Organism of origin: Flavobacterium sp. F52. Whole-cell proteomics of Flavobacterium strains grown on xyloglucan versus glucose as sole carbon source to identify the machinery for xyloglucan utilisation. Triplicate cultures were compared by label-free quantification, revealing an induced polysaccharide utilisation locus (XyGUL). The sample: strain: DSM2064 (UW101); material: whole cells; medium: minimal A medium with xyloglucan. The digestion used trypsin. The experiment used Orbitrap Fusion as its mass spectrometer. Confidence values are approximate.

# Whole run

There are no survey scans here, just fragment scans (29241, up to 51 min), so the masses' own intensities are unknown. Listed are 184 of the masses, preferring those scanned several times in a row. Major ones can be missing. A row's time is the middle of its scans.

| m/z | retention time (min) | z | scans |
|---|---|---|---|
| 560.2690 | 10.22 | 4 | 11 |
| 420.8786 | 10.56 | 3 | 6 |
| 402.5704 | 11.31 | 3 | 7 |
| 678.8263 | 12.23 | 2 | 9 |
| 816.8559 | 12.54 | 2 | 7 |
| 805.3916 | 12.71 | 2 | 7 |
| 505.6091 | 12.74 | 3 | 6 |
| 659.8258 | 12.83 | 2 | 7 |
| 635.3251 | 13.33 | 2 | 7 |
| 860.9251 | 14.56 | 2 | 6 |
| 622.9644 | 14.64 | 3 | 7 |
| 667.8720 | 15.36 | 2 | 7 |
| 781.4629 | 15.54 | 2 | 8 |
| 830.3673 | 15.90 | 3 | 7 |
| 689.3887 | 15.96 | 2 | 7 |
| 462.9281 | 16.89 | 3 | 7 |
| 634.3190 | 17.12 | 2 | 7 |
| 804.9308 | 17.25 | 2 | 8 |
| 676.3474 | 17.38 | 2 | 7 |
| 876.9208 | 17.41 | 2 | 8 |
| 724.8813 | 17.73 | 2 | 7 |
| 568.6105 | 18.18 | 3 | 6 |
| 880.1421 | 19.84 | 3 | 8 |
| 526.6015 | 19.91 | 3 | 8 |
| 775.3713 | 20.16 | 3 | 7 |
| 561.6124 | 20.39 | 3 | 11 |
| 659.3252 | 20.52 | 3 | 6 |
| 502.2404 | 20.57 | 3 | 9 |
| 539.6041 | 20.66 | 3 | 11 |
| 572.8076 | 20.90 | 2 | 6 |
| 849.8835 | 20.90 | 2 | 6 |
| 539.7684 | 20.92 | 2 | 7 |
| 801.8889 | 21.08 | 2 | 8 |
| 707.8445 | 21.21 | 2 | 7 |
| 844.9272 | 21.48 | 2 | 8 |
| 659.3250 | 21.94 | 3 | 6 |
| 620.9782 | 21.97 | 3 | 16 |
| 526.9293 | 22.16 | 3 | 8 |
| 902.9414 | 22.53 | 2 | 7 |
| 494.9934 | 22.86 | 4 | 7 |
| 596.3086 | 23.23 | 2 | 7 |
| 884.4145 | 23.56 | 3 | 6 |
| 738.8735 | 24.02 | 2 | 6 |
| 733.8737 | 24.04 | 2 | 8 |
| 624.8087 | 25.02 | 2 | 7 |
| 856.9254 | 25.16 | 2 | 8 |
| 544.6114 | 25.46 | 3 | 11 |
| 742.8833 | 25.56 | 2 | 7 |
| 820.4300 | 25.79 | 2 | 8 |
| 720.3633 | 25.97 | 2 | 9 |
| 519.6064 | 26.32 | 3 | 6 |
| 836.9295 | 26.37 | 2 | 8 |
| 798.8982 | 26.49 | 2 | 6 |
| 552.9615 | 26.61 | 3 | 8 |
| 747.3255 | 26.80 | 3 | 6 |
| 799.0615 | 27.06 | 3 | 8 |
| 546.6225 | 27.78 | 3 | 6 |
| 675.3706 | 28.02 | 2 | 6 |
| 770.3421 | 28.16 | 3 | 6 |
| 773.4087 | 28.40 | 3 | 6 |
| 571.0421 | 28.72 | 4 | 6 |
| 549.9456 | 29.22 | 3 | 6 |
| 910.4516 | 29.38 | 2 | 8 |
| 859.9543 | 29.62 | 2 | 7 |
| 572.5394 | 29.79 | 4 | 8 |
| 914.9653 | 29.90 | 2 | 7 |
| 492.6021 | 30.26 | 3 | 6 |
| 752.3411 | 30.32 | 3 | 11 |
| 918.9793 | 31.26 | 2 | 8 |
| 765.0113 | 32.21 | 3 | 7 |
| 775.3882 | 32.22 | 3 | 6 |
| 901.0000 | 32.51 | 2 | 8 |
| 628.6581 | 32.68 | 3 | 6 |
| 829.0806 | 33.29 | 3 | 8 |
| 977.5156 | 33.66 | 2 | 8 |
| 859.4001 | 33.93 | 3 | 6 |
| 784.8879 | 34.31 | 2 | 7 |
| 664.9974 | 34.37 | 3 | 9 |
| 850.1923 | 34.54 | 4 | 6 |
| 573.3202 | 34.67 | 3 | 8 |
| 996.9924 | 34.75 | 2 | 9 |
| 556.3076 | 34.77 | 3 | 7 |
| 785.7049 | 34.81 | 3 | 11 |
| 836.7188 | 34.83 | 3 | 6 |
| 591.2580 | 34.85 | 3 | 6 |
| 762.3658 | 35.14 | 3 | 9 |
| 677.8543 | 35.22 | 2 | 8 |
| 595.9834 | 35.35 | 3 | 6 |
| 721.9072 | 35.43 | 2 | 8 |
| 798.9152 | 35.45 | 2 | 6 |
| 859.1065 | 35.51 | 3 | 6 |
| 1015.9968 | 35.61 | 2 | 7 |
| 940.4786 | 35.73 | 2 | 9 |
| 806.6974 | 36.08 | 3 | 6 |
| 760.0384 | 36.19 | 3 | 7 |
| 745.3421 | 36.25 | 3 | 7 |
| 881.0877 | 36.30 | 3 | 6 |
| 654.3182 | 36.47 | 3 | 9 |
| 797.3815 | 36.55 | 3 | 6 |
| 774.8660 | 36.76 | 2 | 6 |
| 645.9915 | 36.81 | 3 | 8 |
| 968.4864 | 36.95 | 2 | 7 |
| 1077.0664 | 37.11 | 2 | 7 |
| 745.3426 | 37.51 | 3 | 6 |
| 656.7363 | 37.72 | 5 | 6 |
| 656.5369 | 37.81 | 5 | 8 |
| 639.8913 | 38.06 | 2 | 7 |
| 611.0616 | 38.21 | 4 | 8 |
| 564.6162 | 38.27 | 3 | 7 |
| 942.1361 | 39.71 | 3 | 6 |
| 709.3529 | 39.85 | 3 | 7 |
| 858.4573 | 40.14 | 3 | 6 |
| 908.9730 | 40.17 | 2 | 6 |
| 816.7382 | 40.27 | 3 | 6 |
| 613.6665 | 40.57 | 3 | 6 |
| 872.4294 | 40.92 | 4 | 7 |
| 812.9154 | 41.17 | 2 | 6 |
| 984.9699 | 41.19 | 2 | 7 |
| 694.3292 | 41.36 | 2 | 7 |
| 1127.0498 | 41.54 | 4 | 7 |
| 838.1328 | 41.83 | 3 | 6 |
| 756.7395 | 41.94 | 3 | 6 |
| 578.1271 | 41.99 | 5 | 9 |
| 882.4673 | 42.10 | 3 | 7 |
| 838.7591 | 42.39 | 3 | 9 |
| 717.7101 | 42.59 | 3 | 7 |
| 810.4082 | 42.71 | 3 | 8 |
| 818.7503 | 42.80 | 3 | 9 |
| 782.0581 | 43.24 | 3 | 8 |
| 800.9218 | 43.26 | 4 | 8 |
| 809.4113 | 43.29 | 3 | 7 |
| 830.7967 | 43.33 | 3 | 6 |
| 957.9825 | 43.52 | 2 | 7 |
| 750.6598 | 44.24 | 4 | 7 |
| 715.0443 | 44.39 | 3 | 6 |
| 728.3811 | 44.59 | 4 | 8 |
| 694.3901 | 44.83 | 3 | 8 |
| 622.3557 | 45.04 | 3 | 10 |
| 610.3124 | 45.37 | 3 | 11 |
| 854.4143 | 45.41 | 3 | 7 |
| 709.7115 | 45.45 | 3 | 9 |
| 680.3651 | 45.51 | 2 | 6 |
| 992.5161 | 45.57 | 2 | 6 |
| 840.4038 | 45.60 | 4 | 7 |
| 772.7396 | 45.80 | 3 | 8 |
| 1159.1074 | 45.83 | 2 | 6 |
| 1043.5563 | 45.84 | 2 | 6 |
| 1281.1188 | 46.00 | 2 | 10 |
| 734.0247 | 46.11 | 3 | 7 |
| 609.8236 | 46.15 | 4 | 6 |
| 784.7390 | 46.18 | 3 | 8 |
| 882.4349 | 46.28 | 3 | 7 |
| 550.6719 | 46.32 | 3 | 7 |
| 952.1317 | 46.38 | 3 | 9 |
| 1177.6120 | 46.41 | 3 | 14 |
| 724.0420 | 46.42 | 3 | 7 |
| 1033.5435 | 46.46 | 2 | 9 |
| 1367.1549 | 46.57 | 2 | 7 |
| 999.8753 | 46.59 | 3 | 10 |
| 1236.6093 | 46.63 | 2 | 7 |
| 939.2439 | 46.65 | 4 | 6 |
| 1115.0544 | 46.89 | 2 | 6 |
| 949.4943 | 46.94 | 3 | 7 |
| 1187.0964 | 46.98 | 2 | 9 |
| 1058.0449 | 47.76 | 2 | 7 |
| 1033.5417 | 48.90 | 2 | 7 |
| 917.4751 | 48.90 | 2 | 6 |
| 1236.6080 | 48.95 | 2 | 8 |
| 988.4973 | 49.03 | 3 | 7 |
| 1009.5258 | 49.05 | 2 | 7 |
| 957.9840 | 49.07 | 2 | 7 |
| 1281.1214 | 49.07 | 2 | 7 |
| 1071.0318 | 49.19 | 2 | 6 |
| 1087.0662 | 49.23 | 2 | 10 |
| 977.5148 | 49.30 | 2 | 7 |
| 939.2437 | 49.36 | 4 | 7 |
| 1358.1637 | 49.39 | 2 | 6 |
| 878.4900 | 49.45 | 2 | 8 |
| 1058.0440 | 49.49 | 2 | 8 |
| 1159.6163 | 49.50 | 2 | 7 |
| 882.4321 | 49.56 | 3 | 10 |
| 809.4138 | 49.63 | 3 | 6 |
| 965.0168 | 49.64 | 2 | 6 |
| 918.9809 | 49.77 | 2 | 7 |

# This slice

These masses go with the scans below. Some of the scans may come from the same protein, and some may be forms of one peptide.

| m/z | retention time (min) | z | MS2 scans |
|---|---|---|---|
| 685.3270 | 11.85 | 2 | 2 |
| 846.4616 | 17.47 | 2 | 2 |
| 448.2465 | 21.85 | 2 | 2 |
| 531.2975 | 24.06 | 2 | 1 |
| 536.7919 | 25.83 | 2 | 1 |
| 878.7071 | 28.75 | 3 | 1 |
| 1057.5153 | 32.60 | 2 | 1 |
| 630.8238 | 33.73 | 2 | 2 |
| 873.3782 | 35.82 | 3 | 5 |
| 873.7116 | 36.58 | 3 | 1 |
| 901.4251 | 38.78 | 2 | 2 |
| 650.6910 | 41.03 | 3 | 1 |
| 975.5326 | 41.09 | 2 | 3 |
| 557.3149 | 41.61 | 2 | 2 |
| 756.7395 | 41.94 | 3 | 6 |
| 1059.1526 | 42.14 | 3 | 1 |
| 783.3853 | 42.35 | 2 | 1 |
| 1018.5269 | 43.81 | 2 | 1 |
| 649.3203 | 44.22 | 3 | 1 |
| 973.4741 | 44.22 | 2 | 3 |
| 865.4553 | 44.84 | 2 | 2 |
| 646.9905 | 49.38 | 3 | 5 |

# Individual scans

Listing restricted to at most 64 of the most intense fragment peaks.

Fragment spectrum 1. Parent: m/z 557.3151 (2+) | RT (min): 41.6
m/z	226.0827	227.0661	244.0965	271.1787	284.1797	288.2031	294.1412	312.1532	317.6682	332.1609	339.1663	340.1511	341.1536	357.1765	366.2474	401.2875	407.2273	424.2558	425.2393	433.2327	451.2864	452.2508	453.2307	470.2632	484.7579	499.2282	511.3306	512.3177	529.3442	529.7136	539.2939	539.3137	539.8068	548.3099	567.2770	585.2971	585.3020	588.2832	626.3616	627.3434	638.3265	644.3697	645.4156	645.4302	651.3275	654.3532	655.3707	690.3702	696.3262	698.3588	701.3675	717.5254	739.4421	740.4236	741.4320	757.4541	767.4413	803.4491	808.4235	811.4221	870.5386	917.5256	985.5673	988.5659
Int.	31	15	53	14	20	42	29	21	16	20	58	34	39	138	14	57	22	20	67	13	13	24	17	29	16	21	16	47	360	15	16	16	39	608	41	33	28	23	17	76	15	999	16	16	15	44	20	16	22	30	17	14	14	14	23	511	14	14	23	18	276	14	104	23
Best hit: QDLIDQLLR
Reliability: very strong, 99%
Alternative assignments: -
Fragment assignments: [(226.08, "b2-H2O"), (227.07, "b2-NH3"), (244.10, "b2"), (271.18, "y2-NH3"), (288.20, "y2"), (339.17, "b3-H2O"), (340.15, "b3-NH3"), (357.18, "b3"), (401.29, "y3"), (452.25, "b4-H2O"), (453.23, "b4-NH3"), (470.26, "b4"), (512.32, "y4-NH3"), (529.34, "y4"), (548.31, "precursor-H2O++"), (567.28, "b5-H2O"), (585.30, "b5"), (626.36, "y5-H2O"), (627.34, "y5-NH3"), (644.37, "y5"), (696.33, "b6-NH3"), (739.44, "y6-H2O"), (740.42, "y6-NH3"), (757.45, "y6"), (808.42, "b7-H2O"), (870.54, "y7"), (985.57, "y8")]

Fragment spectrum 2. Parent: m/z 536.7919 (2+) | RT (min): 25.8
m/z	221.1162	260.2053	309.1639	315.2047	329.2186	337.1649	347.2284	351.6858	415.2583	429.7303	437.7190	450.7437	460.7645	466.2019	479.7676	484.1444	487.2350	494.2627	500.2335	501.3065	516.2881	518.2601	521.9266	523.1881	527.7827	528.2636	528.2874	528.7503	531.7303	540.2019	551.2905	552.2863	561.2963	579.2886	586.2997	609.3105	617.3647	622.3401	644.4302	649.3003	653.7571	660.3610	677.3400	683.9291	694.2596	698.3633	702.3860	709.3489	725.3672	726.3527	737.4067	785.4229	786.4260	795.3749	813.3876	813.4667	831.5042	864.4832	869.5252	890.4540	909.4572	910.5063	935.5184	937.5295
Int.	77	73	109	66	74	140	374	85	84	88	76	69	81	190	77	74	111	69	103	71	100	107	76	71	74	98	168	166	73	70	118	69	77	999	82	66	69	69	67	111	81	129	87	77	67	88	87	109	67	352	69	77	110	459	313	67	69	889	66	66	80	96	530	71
Best hit: HAGAELFSLK
Reliability: strong, 85%
Alternative assignments: HAGAELFSIK (very weak, 15%)
Fragment assignments under the best match: [(309.16, "a4"), (329.22, "y3-H2O"), (337.16, "b4"), (347.23, "y3"), (466.20, "b5"), (527.78, "precursor-H2O++"), (551.29, "a6"), (579.29, "b6"), (698.36, "a7"), (726.35, "b7"), (795.37, "b8-H2O"), (813.39, "b8"), (864.48, "y8"), (935.52, "y9")]

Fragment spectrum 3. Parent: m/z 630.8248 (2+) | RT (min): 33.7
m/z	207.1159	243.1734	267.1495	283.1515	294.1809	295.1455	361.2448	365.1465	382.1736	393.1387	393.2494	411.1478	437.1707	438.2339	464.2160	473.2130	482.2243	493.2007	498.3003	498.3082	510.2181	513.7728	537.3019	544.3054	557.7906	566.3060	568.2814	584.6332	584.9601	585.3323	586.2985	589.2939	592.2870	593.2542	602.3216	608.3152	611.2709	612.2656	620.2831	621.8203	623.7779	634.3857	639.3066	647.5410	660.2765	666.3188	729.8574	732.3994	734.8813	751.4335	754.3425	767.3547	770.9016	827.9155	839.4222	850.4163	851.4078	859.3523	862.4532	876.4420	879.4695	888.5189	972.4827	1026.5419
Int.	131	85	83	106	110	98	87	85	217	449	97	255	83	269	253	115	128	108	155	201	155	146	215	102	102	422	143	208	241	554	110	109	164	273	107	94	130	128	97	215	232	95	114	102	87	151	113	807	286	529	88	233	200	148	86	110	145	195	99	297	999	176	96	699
Best hit: AYFFFSHTIK
Reliability: very strong, 99%
Alternative assignments: -
Fragment assignments: [(243.17, "y2-NH3"), (361.24, "y3"), (382.17, "b3"), (473.21, "internal FSHT"), (498.30, "y4"), (513.77, "y8++"), (585.33, "y5"), (586.30, "y9-H2O++"), (621.82, "precursor-H2O++"), (732.40, "y6"), (862.45, "y7-NH3"), (879.47, "y7"), (1026.54, "y8")]

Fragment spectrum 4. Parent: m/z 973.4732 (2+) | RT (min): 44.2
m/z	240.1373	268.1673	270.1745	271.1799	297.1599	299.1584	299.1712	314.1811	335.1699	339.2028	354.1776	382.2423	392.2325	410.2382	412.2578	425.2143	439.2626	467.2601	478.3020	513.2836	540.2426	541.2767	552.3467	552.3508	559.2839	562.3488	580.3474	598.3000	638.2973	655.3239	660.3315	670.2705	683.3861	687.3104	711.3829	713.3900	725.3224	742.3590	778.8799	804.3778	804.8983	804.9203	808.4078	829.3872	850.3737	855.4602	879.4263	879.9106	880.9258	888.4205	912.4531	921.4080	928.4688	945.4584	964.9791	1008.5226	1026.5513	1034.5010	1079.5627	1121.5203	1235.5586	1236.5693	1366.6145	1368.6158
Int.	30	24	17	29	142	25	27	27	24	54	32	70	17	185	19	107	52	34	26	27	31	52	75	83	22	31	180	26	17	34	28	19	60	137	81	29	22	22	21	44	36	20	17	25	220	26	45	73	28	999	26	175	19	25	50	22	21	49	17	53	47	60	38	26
Best hit: GLPAAGLMNSLAYFDSYR
Reliability: very strong, 99%
Alternative assignments: -
Fragment assignments: [(268.17, "b3"), (339.20, "b4"), (382.24, "a5"), (392.23, "b5-H2O"), (410.24, "b5"), (425.21, "y3"), (439.26, "a6"), (467.26, "b6"), (540.24, "y4"), (541.28, "internal PAAGLM"), (552.35, "a7"), (580.35, "b7"), (670.27, "y5-NH3"), (683.39, "a8"), (687.31, "y5"), (711.38, "b8"), (804.38, "y14++"), (808.41, "b9-NH3"), (850.37, "y6"), (879.43, "y16-H2O++"), (879.91, "y16-NH3++"), (888.42, "y16++"), (912.45, "b10"), (921.41, "y7"), (964.98, "precursor-NH3++"), (1008.52, "b11-NH3"), (1034.50, "y8"), (1079.56, "b12-NH3"), (1121.52, "y9"), (1235.56, "y10"), (1236.57, "y10 isotope"), (1366.61, "y11")]

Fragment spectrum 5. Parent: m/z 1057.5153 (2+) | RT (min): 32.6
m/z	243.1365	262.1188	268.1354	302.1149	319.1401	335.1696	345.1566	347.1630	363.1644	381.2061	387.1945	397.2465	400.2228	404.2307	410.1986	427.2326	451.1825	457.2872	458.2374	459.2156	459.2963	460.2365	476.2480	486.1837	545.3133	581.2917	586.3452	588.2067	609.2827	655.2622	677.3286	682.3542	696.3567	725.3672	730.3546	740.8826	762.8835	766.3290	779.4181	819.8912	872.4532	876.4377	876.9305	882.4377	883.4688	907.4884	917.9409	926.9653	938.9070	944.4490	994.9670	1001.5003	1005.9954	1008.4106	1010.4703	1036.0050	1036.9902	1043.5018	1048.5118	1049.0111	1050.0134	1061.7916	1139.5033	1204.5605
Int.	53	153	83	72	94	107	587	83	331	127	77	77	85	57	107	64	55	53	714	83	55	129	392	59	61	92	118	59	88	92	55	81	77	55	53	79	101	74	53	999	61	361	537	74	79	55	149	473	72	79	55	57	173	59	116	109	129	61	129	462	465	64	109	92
Best hit: NFTLPTSLTEEGQEEYKK
Reliability: strong, 90%
Alternative assignments: -
Fragment assignments: [(262.12, "b2"), (335.17, "a3"), (345.16, "b3-H2O"), (363.16, "b3"), (458.24, "b4-H2O"), (459.22, "b4-NH3"), (476.25, "b4"), (677.33, "y11++"), (696.36, "y5"), (819.89, "y14++"), (876.44, "y15++"), (917.94, "y16-H2O++"), (926.97, "y16++"), (1010.47, "y8"), (1048.51, "precursor-H2O++"), (1049.01, "precursor-NH3++"), (1139.50, "y9")]

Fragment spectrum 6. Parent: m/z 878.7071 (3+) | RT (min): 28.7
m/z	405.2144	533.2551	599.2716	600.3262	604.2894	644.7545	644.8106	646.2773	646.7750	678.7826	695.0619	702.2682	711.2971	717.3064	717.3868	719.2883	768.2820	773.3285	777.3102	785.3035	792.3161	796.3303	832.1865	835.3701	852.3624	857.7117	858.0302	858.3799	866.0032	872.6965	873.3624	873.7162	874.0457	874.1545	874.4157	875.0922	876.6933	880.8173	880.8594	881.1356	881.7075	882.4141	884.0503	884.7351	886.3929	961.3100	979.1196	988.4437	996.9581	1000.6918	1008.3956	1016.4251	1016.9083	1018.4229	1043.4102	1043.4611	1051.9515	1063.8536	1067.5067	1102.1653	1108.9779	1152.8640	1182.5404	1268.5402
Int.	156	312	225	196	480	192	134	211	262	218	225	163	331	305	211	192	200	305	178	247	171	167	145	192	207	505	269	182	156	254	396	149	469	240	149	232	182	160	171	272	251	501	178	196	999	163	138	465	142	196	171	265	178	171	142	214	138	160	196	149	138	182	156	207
Best hit: KSDEINDEGTNSM[+15.9949]MSDFIAEQEK
Reliability: moderate, 65%
Alternative assignments: KSDEINDEGTNSMM[+15.9949]SDFIAEQEK (very weak, 20%)
Fragment assignments under the best match: [(533.26, "y4"), (599.27, "y10++"), (604.29, "y5"), (717.39, "y6"), (719.29, "b13++"), (773.33, "y13++"), (852.36, "y15++"), (872.70, "precursor-H2O+++")]

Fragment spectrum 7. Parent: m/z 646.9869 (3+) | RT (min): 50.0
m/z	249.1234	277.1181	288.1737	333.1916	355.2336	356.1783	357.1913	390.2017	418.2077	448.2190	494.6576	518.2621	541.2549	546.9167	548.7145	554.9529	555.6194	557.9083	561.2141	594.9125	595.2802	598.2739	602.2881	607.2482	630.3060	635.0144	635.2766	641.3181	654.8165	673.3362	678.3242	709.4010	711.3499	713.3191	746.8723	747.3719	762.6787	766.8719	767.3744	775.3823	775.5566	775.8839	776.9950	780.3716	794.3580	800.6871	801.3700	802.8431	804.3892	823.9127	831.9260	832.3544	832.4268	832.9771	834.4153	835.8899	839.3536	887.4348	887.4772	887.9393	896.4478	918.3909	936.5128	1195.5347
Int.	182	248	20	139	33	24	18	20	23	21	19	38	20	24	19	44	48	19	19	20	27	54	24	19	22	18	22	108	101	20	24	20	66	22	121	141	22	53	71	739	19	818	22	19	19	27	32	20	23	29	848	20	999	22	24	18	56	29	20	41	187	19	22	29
Best hit: FEIGAIINNKDEFDWK
Reliability: very strong, 99%
Alternative assignments: -
Fragment assignments: [(249.12, "a2"), (277.12, "b2"), (333.19, "y2"), (355.23, "internal IGAI"), (390.20, "b3"), (448.22, "y3"), (518.26, "b5"), (541.25, "y8++"), (554.95, "y14+++"), (595.28, "y4"), (598.27, "y9++"), (641.32, "precursor-NH3+++"), (654.82, "y10++"), (711.35, "y11++"), (746.87, "y12++"), (747.37, "y12++ isotope"), (766.87, "y13-NH3++"), (767.37, "y13-NH3++ isotope"), (775.38, "y13++"), (775.88, "y13++ isotope"), (831.93, "y14++"), (832.43, "y14++ isotope"), (839.35, "y6"), (887.43, "y15-H2O++"), (887.94, "y15-H2O++ isotope"), (896.45, "y15++"), (1195.53, "y9")]

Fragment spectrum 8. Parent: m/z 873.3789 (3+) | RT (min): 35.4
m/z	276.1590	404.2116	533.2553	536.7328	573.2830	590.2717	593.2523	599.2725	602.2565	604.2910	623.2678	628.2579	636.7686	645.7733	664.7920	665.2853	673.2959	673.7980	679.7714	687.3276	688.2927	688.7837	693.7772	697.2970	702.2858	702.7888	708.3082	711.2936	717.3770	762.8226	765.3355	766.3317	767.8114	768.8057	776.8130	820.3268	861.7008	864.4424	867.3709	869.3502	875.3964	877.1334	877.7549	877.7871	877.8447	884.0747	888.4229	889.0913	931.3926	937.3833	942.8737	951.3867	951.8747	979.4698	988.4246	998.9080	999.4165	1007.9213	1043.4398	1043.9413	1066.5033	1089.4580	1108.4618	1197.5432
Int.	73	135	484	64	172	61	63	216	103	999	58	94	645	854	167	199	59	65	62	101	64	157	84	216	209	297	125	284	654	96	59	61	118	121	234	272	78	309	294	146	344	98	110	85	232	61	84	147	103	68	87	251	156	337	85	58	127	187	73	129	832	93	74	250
Best hit: KSDEINDEGTNSMMSDFIAEQEK
Reliability: very strong, 99%
Alternative assignments: -
Fragment assignments: [(276.16, "y2"), (404.21, "y3"), (533.26, "y4"), (536.73, "b10-NH3++"), (573.28, "b5"), (590.27, "y10-H2O++"), (593.25, "b11-H2O++"), (599.27, "y10++"), (602.26, "b11++"), (604.29, "y5"), (636.77, "b12-H2O++"), (645.77, "b12++"), (664.79, "y11++"), (687.33, "b6"), (702.29, "b13-H2O++"), (702.79, "b13-NH3++"), (708.31, "y12++"), (711.29, "b13++"), (717.38, "y6"), (765.34, "y13++"), (767.81, "b14-H2O++"), (776.81, "b14++"), (820.33, "b15++"), (864.44, "y7"), (867.37, "precursor-H2O+++"), (877.84, "b16++"), (931.39, "b8"), (942.87, "b17-NH3++"), (951.39, "b17++"), (979.47, "y8"), (988.42, "b9"), (998.91, "b18-H2O++"), (999.42, "b18-NH3++"), (1007.92, "b18++"), (1043.44, "b19++"), (1043.94, "b19++ isotope"), (1066.50, "y9"), (1089.46, "b10"), (1197.54, "y10")]

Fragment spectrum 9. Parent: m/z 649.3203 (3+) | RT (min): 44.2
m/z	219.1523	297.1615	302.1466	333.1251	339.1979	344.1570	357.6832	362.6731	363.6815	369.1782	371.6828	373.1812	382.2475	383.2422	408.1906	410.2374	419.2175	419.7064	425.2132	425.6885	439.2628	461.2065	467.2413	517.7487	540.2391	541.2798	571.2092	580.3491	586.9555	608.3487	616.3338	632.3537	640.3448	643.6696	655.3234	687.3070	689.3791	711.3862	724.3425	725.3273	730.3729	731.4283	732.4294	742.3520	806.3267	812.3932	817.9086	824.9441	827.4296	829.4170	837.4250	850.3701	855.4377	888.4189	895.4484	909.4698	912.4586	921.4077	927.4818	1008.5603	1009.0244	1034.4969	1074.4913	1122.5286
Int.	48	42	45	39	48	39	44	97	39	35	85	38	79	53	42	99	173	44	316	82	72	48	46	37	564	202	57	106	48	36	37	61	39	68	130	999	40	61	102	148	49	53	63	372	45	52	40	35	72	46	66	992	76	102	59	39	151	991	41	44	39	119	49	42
Same neutral mass as scan 4, at another charge and at about the same time. Shared peaks include scan 4's b10, y3, y4, y5, y6, y7, y8 and y16++.
Best hit: GLPAAGLMNSLAYFDSYR
Reliability: very strong, 99%
Alternative assignments: -
Fragment assignments: [(339.20, "b4"), (344.16, "y5++"), (408.19, "y3-NH3"), (410.24, "b5"), (425.21, "y3"), (425.69, "y6++"), (461.21, "y7++"), (517.75, "y8++"), (540.24, "y4"), (541.28, "internal PAAGLM"), (580.35, "b7"), (687.31, "y5"), (711.39, "b8"), (850.37, "y6"), (888.42, "y16++"), (912.46, "b10"), (921.41, "y7"), (1034.50, "y8")]

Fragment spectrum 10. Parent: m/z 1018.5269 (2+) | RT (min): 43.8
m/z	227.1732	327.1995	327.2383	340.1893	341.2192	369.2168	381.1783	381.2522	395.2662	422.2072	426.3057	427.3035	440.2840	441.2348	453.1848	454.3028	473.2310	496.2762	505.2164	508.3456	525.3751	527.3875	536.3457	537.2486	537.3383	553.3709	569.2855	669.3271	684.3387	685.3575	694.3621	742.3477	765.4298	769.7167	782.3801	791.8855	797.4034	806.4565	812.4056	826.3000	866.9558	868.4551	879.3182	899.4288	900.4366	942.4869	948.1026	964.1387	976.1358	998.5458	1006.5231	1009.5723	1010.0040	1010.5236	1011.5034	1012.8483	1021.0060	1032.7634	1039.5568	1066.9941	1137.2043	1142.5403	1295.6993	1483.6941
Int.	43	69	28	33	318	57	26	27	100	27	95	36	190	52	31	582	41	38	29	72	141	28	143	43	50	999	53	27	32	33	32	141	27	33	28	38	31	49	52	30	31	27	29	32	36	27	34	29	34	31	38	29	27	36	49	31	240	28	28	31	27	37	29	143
Best hit: LLNLVPTDMNLENFQFK
Reliability: strong, 90%
Alternative assignments: -
Fragment assignments: [(227.17, "b2"), (341.22, "b3"), (426.31, "a4"), (440.28, "internal LNLV"), (454.30, "b4"), (525.38, "a5"), (536.35, "b5-NH3"), (537.25, "internal NFQF"), (553.37, "b5"), (742.35, "y12++"), (791.89, "y13++"), (812.41, "y6"), (1483.69, "y12")]

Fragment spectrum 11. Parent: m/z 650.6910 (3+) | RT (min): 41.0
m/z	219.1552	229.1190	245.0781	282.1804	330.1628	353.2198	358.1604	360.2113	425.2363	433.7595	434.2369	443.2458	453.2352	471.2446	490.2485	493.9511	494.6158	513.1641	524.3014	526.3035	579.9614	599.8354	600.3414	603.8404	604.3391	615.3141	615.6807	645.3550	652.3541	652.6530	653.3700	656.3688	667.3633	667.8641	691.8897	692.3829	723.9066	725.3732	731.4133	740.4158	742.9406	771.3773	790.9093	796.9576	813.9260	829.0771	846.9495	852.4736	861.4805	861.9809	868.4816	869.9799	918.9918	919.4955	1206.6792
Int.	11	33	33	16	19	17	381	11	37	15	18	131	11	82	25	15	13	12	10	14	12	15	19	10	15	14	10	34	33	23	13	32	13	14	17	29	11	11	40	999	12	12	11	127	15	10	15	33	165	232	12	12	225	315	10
Best hit: IDEIPALAFDHNIILQK
Reliability: very strong, 99%
Alternative assignments: -
Fragment assignments: [(229.12, "b2"), (245.08, "internal DE"), (282.18, "internal IPA"), (330.16, "a3"), (353.22, "internal PALA"), (358.16, "b3"), (443.25, "a4"), (453.24, "b4-H2O"), (471.24, "b4"), (599.84, "y10++"), (600.34, "y10++ isotope"), (615.31, "internal PALAFD"), (656.37, "y11++"), (691.89, "y12++"), (725.37, "b13++"), (731.41, "y13-H2O++"), (740.42, "y13++"), (796.96, "y14++"), (852.47, "y15-H2O++"), (861.48, "y15++"), (861.98, "y15++ isotope"), (918.99, "y16++"), (919.50, "y16++ isotope")]

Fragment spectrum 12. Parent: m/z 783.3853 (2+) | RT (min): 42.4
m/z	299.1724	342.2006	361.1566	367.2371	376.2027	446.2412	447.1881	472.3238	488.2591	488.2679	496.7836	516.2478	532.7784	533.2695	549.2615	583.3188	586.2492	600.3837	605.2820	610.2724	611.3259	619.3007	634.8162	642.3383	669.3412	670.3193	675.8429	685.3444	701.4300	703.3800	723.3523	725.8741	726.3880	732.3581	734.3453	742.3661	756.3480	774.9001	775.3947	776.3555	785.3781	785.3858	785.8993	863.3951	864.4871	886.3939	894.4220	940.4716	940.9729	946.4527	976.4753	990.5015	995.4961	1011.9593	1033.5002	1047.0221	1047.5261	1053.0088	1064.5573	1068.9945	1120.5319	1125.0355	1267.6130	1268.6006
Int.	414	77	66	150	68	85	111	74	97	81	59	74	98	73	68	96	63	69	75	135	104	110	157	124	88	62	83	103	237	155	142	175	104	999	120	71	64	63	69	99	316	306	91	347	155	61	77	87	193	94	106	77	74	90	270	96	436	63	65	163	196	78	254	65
Best hit: NAIFSGLMPLDMEK
Reliability: strong, 90%
Alternative assignments: -
Fragment assignments: [(299.17, "b3"), (446.24, "b4"), (516.25, "b5-NH3"), (533.27, "b5"), (586.25, "internal PLDME"), (703.38, "b7"), (732.36, "y6"), (863.40, "y7"), (976.48, "y8"), (1033.50, "y9"), (1120.53, "y10"), (1267.61, "y11")]

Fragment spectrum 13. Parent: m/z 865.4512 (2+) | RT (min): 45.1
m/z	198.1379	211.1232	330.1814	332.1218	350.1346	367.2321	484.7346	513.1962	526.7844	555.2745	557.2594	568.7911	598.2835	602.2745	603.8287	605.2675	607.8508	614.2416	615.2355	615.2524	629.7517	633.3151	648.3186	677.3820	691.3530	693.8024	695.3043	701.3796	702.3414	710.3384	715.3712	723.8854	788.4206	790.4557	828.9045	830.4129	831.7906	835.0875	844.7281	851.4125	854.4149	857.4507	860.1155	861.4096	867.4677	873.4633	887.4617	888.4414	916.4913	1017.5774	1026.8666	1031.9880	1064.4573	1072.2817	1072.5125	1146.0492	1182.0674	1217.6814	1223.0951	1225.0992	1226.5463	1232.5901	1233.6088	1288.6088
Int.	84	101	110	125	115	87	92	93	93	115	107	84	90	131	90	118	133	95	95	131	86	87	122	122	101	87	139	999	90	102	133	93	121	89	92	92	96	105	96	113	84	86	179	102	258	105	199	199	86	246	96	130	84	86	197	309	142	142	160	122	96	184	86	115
Best hit: DSFYTVTAIEETILK
Reliability: strong, 90%
Alternative assignments: -
Fragment assignments: [(332.12, "b3-H2O"), (350.13, "b3"), (513.20, "b4"), (614.24, "b5"), (695.30, "b6-H2O"), (1017.58, "y9"), (1217.68, "y11")]

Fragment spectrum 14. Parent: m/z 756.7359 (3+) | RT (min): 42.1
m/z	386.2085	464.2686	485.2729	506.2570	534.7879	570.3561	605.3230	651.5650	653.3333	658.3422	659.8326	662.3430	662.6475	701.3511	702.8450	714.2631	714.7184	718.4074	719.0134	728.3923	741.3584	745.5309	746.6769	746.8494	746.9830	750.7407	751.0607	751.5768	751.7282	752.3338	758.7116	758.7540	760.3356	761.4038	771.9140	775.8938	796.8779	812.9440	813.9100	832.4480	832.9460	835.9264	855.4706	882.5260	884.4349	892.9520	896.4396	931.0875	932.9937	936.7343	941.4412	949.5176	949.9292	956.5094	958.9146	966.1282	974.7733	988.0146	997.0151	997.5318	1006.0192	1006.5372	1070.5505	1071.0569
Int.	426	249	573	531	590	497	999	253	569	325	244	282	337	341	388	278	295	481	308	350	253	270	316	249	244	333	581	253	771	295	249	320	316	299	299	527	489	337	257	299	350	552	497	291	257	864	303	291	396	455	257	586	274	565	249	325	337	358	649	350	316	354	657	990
Best hit: KENLIEVQNMITHLVTETR
Reliability: very strong, 99%
Alternative assignments: -
Fragment assignments: [(485.27, "b4"), (506.26, "y4"), (534.79, "b9++"), (605.32, "y5"), (718.41, "y6"), (750.74, "precursor-H2O+++"), (751.06, "precursor-NH3+++"), (775.89, "b13++"), (832.45, "b14++"), (832.95, "b14++ isotope"), (835.93, "y14++"), (855.47, "y7"), (956.51, "y8"), (988.01, "b17-H2O++"), (997.02, "b17++"), (997.53, "y17-NH3++"), (1006.02, "y17++"), (1070.55, "y18++"), (1071.06, "y18++ isotope")]

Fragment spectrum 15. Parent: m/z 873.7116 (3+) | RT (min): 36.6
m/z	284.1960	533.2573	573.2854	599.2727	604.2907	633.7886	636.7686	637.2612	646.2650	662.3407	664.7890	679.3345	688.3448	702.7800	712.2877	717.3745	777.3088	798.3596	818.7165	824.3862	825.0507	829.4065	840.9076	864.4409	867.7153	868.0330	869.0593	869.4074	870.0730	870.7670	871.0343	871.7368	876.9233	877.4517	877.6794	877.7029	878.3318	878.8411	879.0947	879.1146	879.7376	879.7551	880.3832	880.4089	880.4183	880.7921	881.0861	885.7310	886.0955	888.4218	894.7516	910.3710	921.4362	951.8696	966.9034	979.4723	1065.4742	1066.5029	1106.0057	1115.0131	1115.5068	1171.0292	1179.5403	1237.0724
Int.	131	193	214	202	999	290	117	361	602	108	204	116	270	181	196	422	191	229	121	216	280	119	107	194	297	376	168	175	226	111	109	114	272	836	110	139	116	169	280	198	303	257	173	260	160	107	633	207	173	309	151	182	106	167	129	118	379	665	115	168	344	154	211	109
Relative to scan 8, the neutral mass is about 1.00 Da heavier. The peaks in common include that scan's y4, y5, y6, y7, y8, y9, y10++ and y11++. Moved by the same mass, divided by the ion's charge: that scan's b12++ to 646.27, b14++ to 777.31, b16++ to 878.33, b17++ to 951.87.
Best hit: KSDEINDEGTN[+0.9840]SMMSDFIAEQEK
Reliability: weak, 50%
Alternative assignments: KSDEIN[+0.9840]DEGTNSMMSDFIAEQEK (very weak, 30%)
Fragment assignments under the best match: [(533.26, "y4"), (573.29, "b5"), (599.27, "y10++"), (604.29, "y5"), (637.26, "b12-H2O++"), (646.27, "b12++"), (664.79, "y11++"), (702.78, "b13-H2O++"), (717.37, "y6"), (777.31, "b14++"), (864.44, "y7"), (868.03, "precursor-NH3+++"), (878.33, "b16++"), (878.84, "b16++ isotope"), (951.87, "b17++"), (966.90, "y17++"), (979.47, "y8"), (1066.50, "y9"), (1179.54, "y10-H2O")]

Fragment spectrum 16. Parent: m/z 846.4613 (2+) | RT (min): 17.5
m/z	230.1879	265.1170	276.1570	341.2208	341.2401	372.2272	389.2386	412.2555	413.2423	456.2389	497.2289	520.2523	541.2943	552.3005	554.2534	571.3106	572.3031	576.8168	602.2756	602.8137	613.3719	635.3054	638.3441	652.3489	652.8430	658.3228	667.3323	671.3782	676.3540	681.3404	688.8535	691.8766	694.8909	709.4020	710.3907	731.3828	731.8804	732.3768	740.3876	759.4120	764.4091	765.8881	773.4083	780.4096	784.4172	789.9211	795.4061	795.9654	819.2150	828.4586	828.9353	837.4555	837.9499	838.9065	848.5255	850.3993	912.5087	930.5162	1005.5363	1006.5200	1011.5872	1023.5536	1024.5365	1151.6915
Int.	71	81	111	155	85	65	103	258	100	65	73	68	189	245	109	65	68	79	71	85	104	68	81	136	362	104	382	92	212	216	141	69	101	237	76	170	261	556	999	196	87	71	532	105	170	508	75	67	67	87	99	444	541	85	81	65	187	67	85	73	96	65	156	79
Best hit: LVQAEKDKVEYLEK
Reliability: very strong, 99%
Alternative assignments: -
Fragment assignments: [(276.16, "y2"), (341.22, "b3"), (389.24, "y3"), (412.26, "b4"), (541.29, "b5"), (552.30, "y4"), (652.35, "b11++"), (676.35, "y11++"), (681.34, "y5"), (731.38, "y12-H2O++"), (731.88, "y12-NH3++"), (740.39, "y12++"), (764.41, "b13-H2O++"), (773.41, "b13++"), (780.41, "y6"), (784.42, "b7"), (789.92, "y13++"), (837.46, "precursor-H2O++"), (837.95, "precursor-NH3++"), (912.51, "b8"), (1005.54, "y8-H2O"), (1006.52, "y8-NH3"), (1011.59, "b9"), (1023.55, "y8")]

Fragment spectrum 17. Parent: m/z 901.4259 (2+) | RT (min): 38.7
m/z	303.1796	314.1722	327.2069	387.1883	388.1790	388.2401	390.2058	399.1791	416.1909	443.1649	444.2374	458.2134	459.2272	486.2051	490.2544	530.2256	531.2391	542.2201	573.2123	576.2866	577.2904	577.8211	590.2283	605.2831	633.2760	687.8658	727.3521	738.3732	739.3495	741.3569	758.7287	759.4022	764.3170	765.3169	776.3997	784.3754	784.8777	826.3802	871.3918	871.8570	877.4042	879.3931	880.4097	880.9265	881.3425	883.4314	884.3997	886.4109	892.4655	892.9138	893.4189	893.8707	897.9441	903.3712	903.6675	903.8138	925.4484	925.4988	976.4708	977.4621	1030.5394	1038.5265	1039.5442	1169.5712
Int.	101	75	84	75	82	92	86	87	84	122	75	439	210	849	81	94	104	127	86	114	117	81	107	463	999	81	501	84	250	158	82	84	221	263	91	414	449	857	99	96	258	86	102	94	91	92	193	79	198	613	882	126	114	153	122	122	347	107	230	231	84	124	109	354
Best hit: AYNHFMLVSYWSQR
Reliability: very strong, 99%
Alternative assignments: -
Fragment assignments: [(303.18, "y2"), (390.21, "y3"), (399.18, "internal NHF"), (458.21, "a4"), (486.21, "b4"), (576.29, "y4"), (605.28, "a5"), (633.28, "b5"), (727.35, "y11++"), (739.35, "y5"), (764.32, "b6"), (784.38, "y12++"), (784.88, "y12++ isotope"), (826.38, "y6"), (877.40, "b7"), (892.91, "precursor-NH3++"), (893.42, "precursor-NH3++ isotope"), (925.45, "y7"), (976.47, "b8"), (1038.53, "y8"), (1169.57, "y9")]

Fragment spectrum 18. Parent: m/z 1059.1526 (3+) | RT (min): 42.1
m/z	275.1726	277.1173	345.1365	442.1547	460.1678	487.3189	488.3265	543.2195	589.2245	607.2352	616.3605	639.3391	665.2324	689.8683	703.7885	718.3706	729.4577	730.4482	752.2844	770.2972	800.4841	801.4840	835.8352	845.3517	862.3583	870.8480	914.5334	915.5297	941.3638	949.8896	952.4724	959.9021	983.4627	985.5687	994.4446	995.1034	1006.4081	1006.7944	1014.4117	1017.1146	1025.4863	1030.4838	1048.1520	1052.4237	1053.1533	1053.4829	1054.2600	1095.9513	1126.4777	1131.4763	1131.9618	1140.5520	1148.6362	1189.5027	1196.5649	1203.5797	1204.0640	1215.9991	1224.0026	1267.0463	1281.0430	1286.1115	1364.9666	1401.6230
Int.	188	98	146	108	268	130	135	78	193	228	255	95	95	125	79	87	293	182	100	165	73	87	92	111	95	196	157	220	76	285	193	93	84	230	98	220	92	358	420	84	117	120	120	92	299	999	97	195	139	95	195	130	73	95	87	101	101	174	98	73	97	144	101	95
Best hit: SAADDFYQDIFHENSGTEYANAIELVQK
Reliability: very strong, 99%
Alternative assignments: -
Fragment assignments: [(275.17, "y2"), (345.14, "b4"), (442.15, "b5-H2O"), (460.17, "b5"), (487.32, "y4"), (589.22, "b6-H2O"), (607.24, "b6"), (616.36, "y5"), (639.34, "y11++"), (689.87, "y12++"), (718.37, "y13++"), (729.46, "y6"), (752.28, "b7-H2O"), (770.30, "b7"), (800.48, "y7"), (862.36, "b15-NH3++"), (870.85, "b15++"), (914.53, "y8"), (941.36, "b17-NH3++"), (949.89, "b17++"), (985.57, "y9"), (1014.41, "b18++"), (1025.49, "y18++"), (1053.15, "precursor-H2O+++"), (1053.48, "precursor-NH3+++"), (1095.95, "b19++"), (1126.48, "b10"), (1131.48, "b20++"), (1148.64, "y10"), (1203.58, "y21++"), (1224.00, "b22++"), (1401.62, "b25++")]

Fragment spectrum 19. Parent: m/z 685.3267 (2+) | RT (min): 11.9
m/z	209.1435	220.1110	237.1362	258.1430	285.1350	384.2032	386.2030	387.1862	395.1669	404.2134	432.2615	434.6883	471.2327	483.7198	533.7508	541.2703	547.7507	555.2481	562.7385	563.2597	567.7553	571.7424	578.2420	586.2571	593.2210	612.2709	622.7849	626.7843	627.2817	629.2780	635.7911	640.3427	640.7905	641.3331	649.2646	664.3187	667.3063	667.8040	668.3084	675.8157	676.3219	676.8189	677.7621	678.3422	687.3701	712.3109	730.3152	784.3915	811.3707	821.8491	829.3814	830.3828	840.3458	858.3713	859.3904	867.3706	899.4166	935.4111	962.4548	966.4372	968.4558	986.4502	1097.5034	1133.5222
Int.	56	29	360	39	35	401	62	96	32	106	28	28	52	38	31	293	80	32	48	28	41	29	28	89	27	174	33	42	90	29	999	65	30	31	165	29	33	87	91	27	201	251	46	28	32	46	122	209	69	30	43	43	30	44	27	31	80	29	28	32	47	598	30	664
Best hit: VHFSDGSVHQEK
Reliability: very strong, 99%
Alternative assignments: -
Fragment assignments: [(209.14, "a2"), (237.14, "b2"), (258.14, "y2-H2O"), (285.14, "internal HF"), (384.20, "b3"), (386.20, "y3-H2O"), (387.19, "y3-NH3"), (395.17, "internal HQE"), (404.21, "y3"), (471.23, "b4"), (483.72, "b9++"), (541.27, "y4"), (547.75, "b10++"), (586.26, "b5"), (612.27, "b11++"), (626.78, "y11-H2O++"), (627.28, "y11-NH3++"), (635.79, "y11++"), (640.34, "y5"), (676.32, "precursor-H2O++"), (676.82, "precursor-NH3++"), (712.31, "b7-H2O"), (730.32, "b7"), (784.39, "y7"), (811.37, "b8-H2O"), (829.38, "b8"), (830.38, "b8 isotope"), (899.42, "y8"), (966.44, "b9"), (968.46, "y9-H2O"), (986.45, "y9"), (1133.52, "y10")]

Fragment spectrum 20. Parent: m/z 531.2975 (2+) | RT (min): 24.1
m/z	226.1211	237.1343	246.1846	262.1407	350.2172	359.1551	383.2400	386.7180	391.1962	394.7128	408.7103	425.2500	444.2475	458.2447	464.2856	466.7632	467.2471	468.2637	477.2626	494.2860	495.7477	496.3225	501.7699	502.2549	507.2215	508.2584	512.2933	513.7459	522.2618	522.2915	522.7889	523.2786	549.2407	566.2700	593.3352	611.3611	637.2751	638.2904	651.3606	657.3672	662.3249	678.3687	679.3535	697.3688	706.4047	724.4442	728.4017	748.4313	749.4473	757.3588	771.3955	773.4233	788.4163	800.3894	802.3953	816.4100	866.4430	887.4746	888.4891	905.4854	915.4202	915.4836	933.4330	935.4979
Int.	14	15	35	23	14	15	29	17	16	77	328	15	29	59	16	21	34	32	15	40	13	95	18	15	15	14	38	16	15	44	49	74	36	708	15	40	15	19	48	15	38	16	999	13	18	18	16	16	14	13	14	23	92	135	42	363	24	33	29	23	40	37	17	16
Best hit: RFFDLHVK
Reliability: very strong, 99%
Alternative assignments: -
Fragment assignments: [(237.13, "internal HV"), (246.18, "y2"), (350.22, "internal LHV"), (383.24, "y3"), (408.71, "b6++"), (444.25, "y7-H2O++"), (458.24, "b7++"), (496.32, "y4"), (522.29, "precursor-H2O++"), (522.79, "precursor-NH3++"), (549.24, "b4-NH3"), (566.27, "b4"), (593.34, "y5-H2O"), (651.36, "a5"), (662.32, "b5-NH3"), (679.35, "b5"), (788.42, "a6"), (816.41, "b6"), (887.47, "y7-H2O"), (905.49, "y7"), (915.48, "b7")]

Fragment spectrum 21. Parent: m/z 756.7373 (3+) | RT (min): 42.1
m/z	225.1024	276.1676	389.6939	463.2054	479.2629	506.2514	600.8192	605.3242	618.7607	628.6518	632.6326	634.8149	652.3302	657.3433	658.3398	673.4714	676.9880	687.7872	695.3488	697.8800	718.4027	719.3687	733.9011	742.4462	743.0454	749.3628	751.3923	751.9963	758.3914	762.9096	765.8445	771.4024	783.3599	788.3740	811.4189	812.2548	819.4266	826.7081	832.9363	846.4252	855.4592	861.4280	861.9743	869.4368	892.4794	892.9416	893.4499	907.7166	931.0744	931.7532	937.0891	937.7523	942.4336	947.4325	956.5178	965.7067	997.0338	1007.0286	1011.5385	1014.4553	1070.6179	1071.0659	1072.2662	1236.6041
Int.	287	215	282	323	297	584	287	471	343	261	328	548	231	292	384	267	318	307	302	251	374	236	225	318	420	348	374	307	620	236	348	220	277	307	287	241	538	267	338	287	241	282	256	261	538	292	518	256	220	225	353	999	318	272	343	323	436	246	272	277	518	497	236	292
Same precursor as scan 14 and at about the same time. Recurring here: scan 14's b17++, y4, y5, y6, y7 and y8.
Best hit: KENLIEVQNMITHLVTETR
Reliability: very strong, 99%
Alternative assignments: -
Fragment assignments: [(276.17, "y2"), (506.25, "y4"), (600.82, "y10++"), (605.32, "y5"), (718.40, "y6"), (762.91, "y13-NH3++"), (771.40, "y13++"), (855.46, "y7"), (892.48, "y15++"), (956.52, "y8"), (997.03, "b17++")]

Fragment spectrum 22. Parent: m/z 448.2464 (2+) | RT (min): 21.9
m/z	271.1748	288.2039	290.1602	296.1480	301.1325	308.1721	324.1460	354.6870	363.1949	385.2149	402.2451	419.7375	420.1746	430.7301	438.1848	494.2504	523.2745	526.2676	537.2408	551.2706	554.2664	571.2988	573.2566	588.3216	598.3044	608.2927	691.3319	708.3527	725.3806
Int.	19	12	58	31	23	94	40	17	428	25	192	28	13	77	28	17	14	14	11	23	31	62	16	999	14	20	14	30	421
Best hit: GIHWNIR
Reliability: strong, 95%
Alternative assignments: -
Fragment assignments: [(271.17, "y2-NH3"), (288.20, "y2"), (290.16, "b3-H2O"), (296.15, "internal HW-CO"), (308.17, "b3"), (324.15, "internal HW"), (363.19, "y5++"), (385.21, "y3-NH3"), (402.25, "y3"), (419.74, "y6++"), (438.18, "internal HWN"), (494.25, "b4"), (551.27, "internal IHWN"), (571.30, "y4-NH3"), (588.32, "y4"), (608.29, "b5"), (708.35, "y5-NH3"), (725.38, "y5")]

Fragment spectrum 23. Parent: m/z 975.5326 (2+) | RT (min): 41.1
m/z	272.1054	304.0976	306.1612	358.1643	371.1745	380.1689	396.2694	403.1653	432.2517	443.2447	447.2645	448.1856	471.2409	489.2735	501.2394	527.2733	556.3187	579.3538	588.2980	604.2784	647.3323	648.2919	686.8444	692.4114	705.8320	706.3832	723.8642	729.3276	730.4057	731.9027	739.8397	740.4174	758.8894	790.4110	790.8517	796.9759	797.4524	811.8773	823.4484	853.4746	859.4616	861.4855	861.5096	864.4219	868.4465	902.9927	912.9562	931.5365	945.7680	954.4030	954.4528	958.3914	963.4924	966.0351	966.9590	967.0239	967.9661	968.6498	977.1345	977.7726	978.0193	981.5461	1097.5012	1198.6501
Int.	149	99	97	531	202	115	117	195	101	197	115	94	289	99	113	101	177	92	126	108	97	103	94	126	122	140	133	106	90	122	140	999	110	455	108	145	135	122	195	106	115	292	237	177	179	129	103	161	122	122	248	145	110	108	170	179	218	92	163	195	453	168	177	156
Same neutral mass as scan 11, at another charge and at about the same time. Shared peaks include that scan's b3, b4, y13++, y14++ and y15++.
Best hit: IDEIPALAFDHNIILQK
Reliability: strong, 90%
Alternative assignments: -
Fragment assignments: [(358.16, "b3"), (471.24, "b4"), (731.90, "y13-NH3++"), (740.42, "y13++"), (796.98, "y14++"), (823.45, "b8"), (861.49, "y15++"), (967.02, "precursor-NH3++"), (1198.65, "y10")]

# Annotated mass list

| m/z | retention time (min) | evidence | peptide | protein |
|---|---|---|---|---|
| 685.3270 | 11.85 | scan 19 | VHFSDGSVHQEK | - |
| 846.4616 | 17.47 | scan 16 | LVQAEKDKVEYLEK | XRE family transcriptional regulator (A0A444VUP4) |
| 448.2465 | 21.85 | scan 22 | GIHWNIR | Dps family ferritin (A0A444W4W5) |
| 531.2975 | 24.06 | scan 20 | RFFDLHVK | Dps family ferritin (A0A444W4W5) |
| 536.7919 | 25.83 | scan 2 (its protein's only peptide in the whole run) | HAGAELFSLK | Galactose mutarotase (A0ABY0LRM9) (rests on one peptide) |
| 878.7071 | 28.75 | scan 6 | KSDEINDEGTNSM[+15.9949]MSDFIAEQEK (site uncertain) | a variant or close relative of Dps family ferritin (A0A444W4W5) |
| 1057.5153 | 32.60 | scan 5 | NFTLPTSLTEEGQEEYKK | - |
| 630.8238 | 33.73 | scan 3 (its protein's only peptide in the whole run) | AYFFFSHTIK | Saccharopine dehydrogenase [NAD(+), L-lysine-forming] (A0ABY0LTZ8) (rests on one peptide) |
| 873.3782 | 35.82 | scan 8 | KSDEINDEGTNSMMSDFIAEQEK | a variant or close relative of Dps family ferritin (A0A444W4W5) |
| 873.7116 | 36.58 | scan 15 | KSDEINDEGTN[+0.9840]SMMSDFIAEQEK (uncertain) | a variant or close relative of Dps family ferritin (A0A444W4W5), if the peptide is right |
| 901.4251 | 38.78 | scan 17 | AYNHFMLVSYWSQR | - |
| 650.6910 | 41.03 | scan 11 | IDEIPALAFDHNIILQK | - |
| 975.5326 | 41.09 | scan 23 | IDEIPALAFDHNIILQK | - |
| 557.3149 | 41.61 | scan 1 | QDLIDQLLR | - |
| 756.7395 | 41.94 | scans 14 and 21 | KENLIEVQNMITHLVTETR | - |
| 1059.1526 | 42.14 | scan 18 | SAADDFYQDIFHENSGTEYANAIELVQK | - |
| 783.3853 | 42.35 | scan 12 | NAIFSGLMPLDMEK | - |
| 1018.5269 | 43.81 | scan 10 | LLNLVPTDMNLENFQFK | - |
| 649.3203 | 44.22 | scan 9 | GLPAAGLMNSLAYFDSYR | - |
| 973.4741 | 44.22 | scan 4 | GLPAAGLMNSLAYFDSYR | - |
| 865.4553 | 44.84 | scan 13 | DSFYTVTAIEETILK | - |
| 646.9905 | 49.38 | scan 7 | FEIGAIINNKDEFDWK | Uncharacterized protein (A0AAC9CZ73) |

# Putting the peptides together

- Scans 6, 8, 20 and 22: 3 peptides of Dps family ferritin (NU08_0358, A0A444W4W5, Flavobacterium anhuiense) or of its close relatives. Scan 15 may belong here too.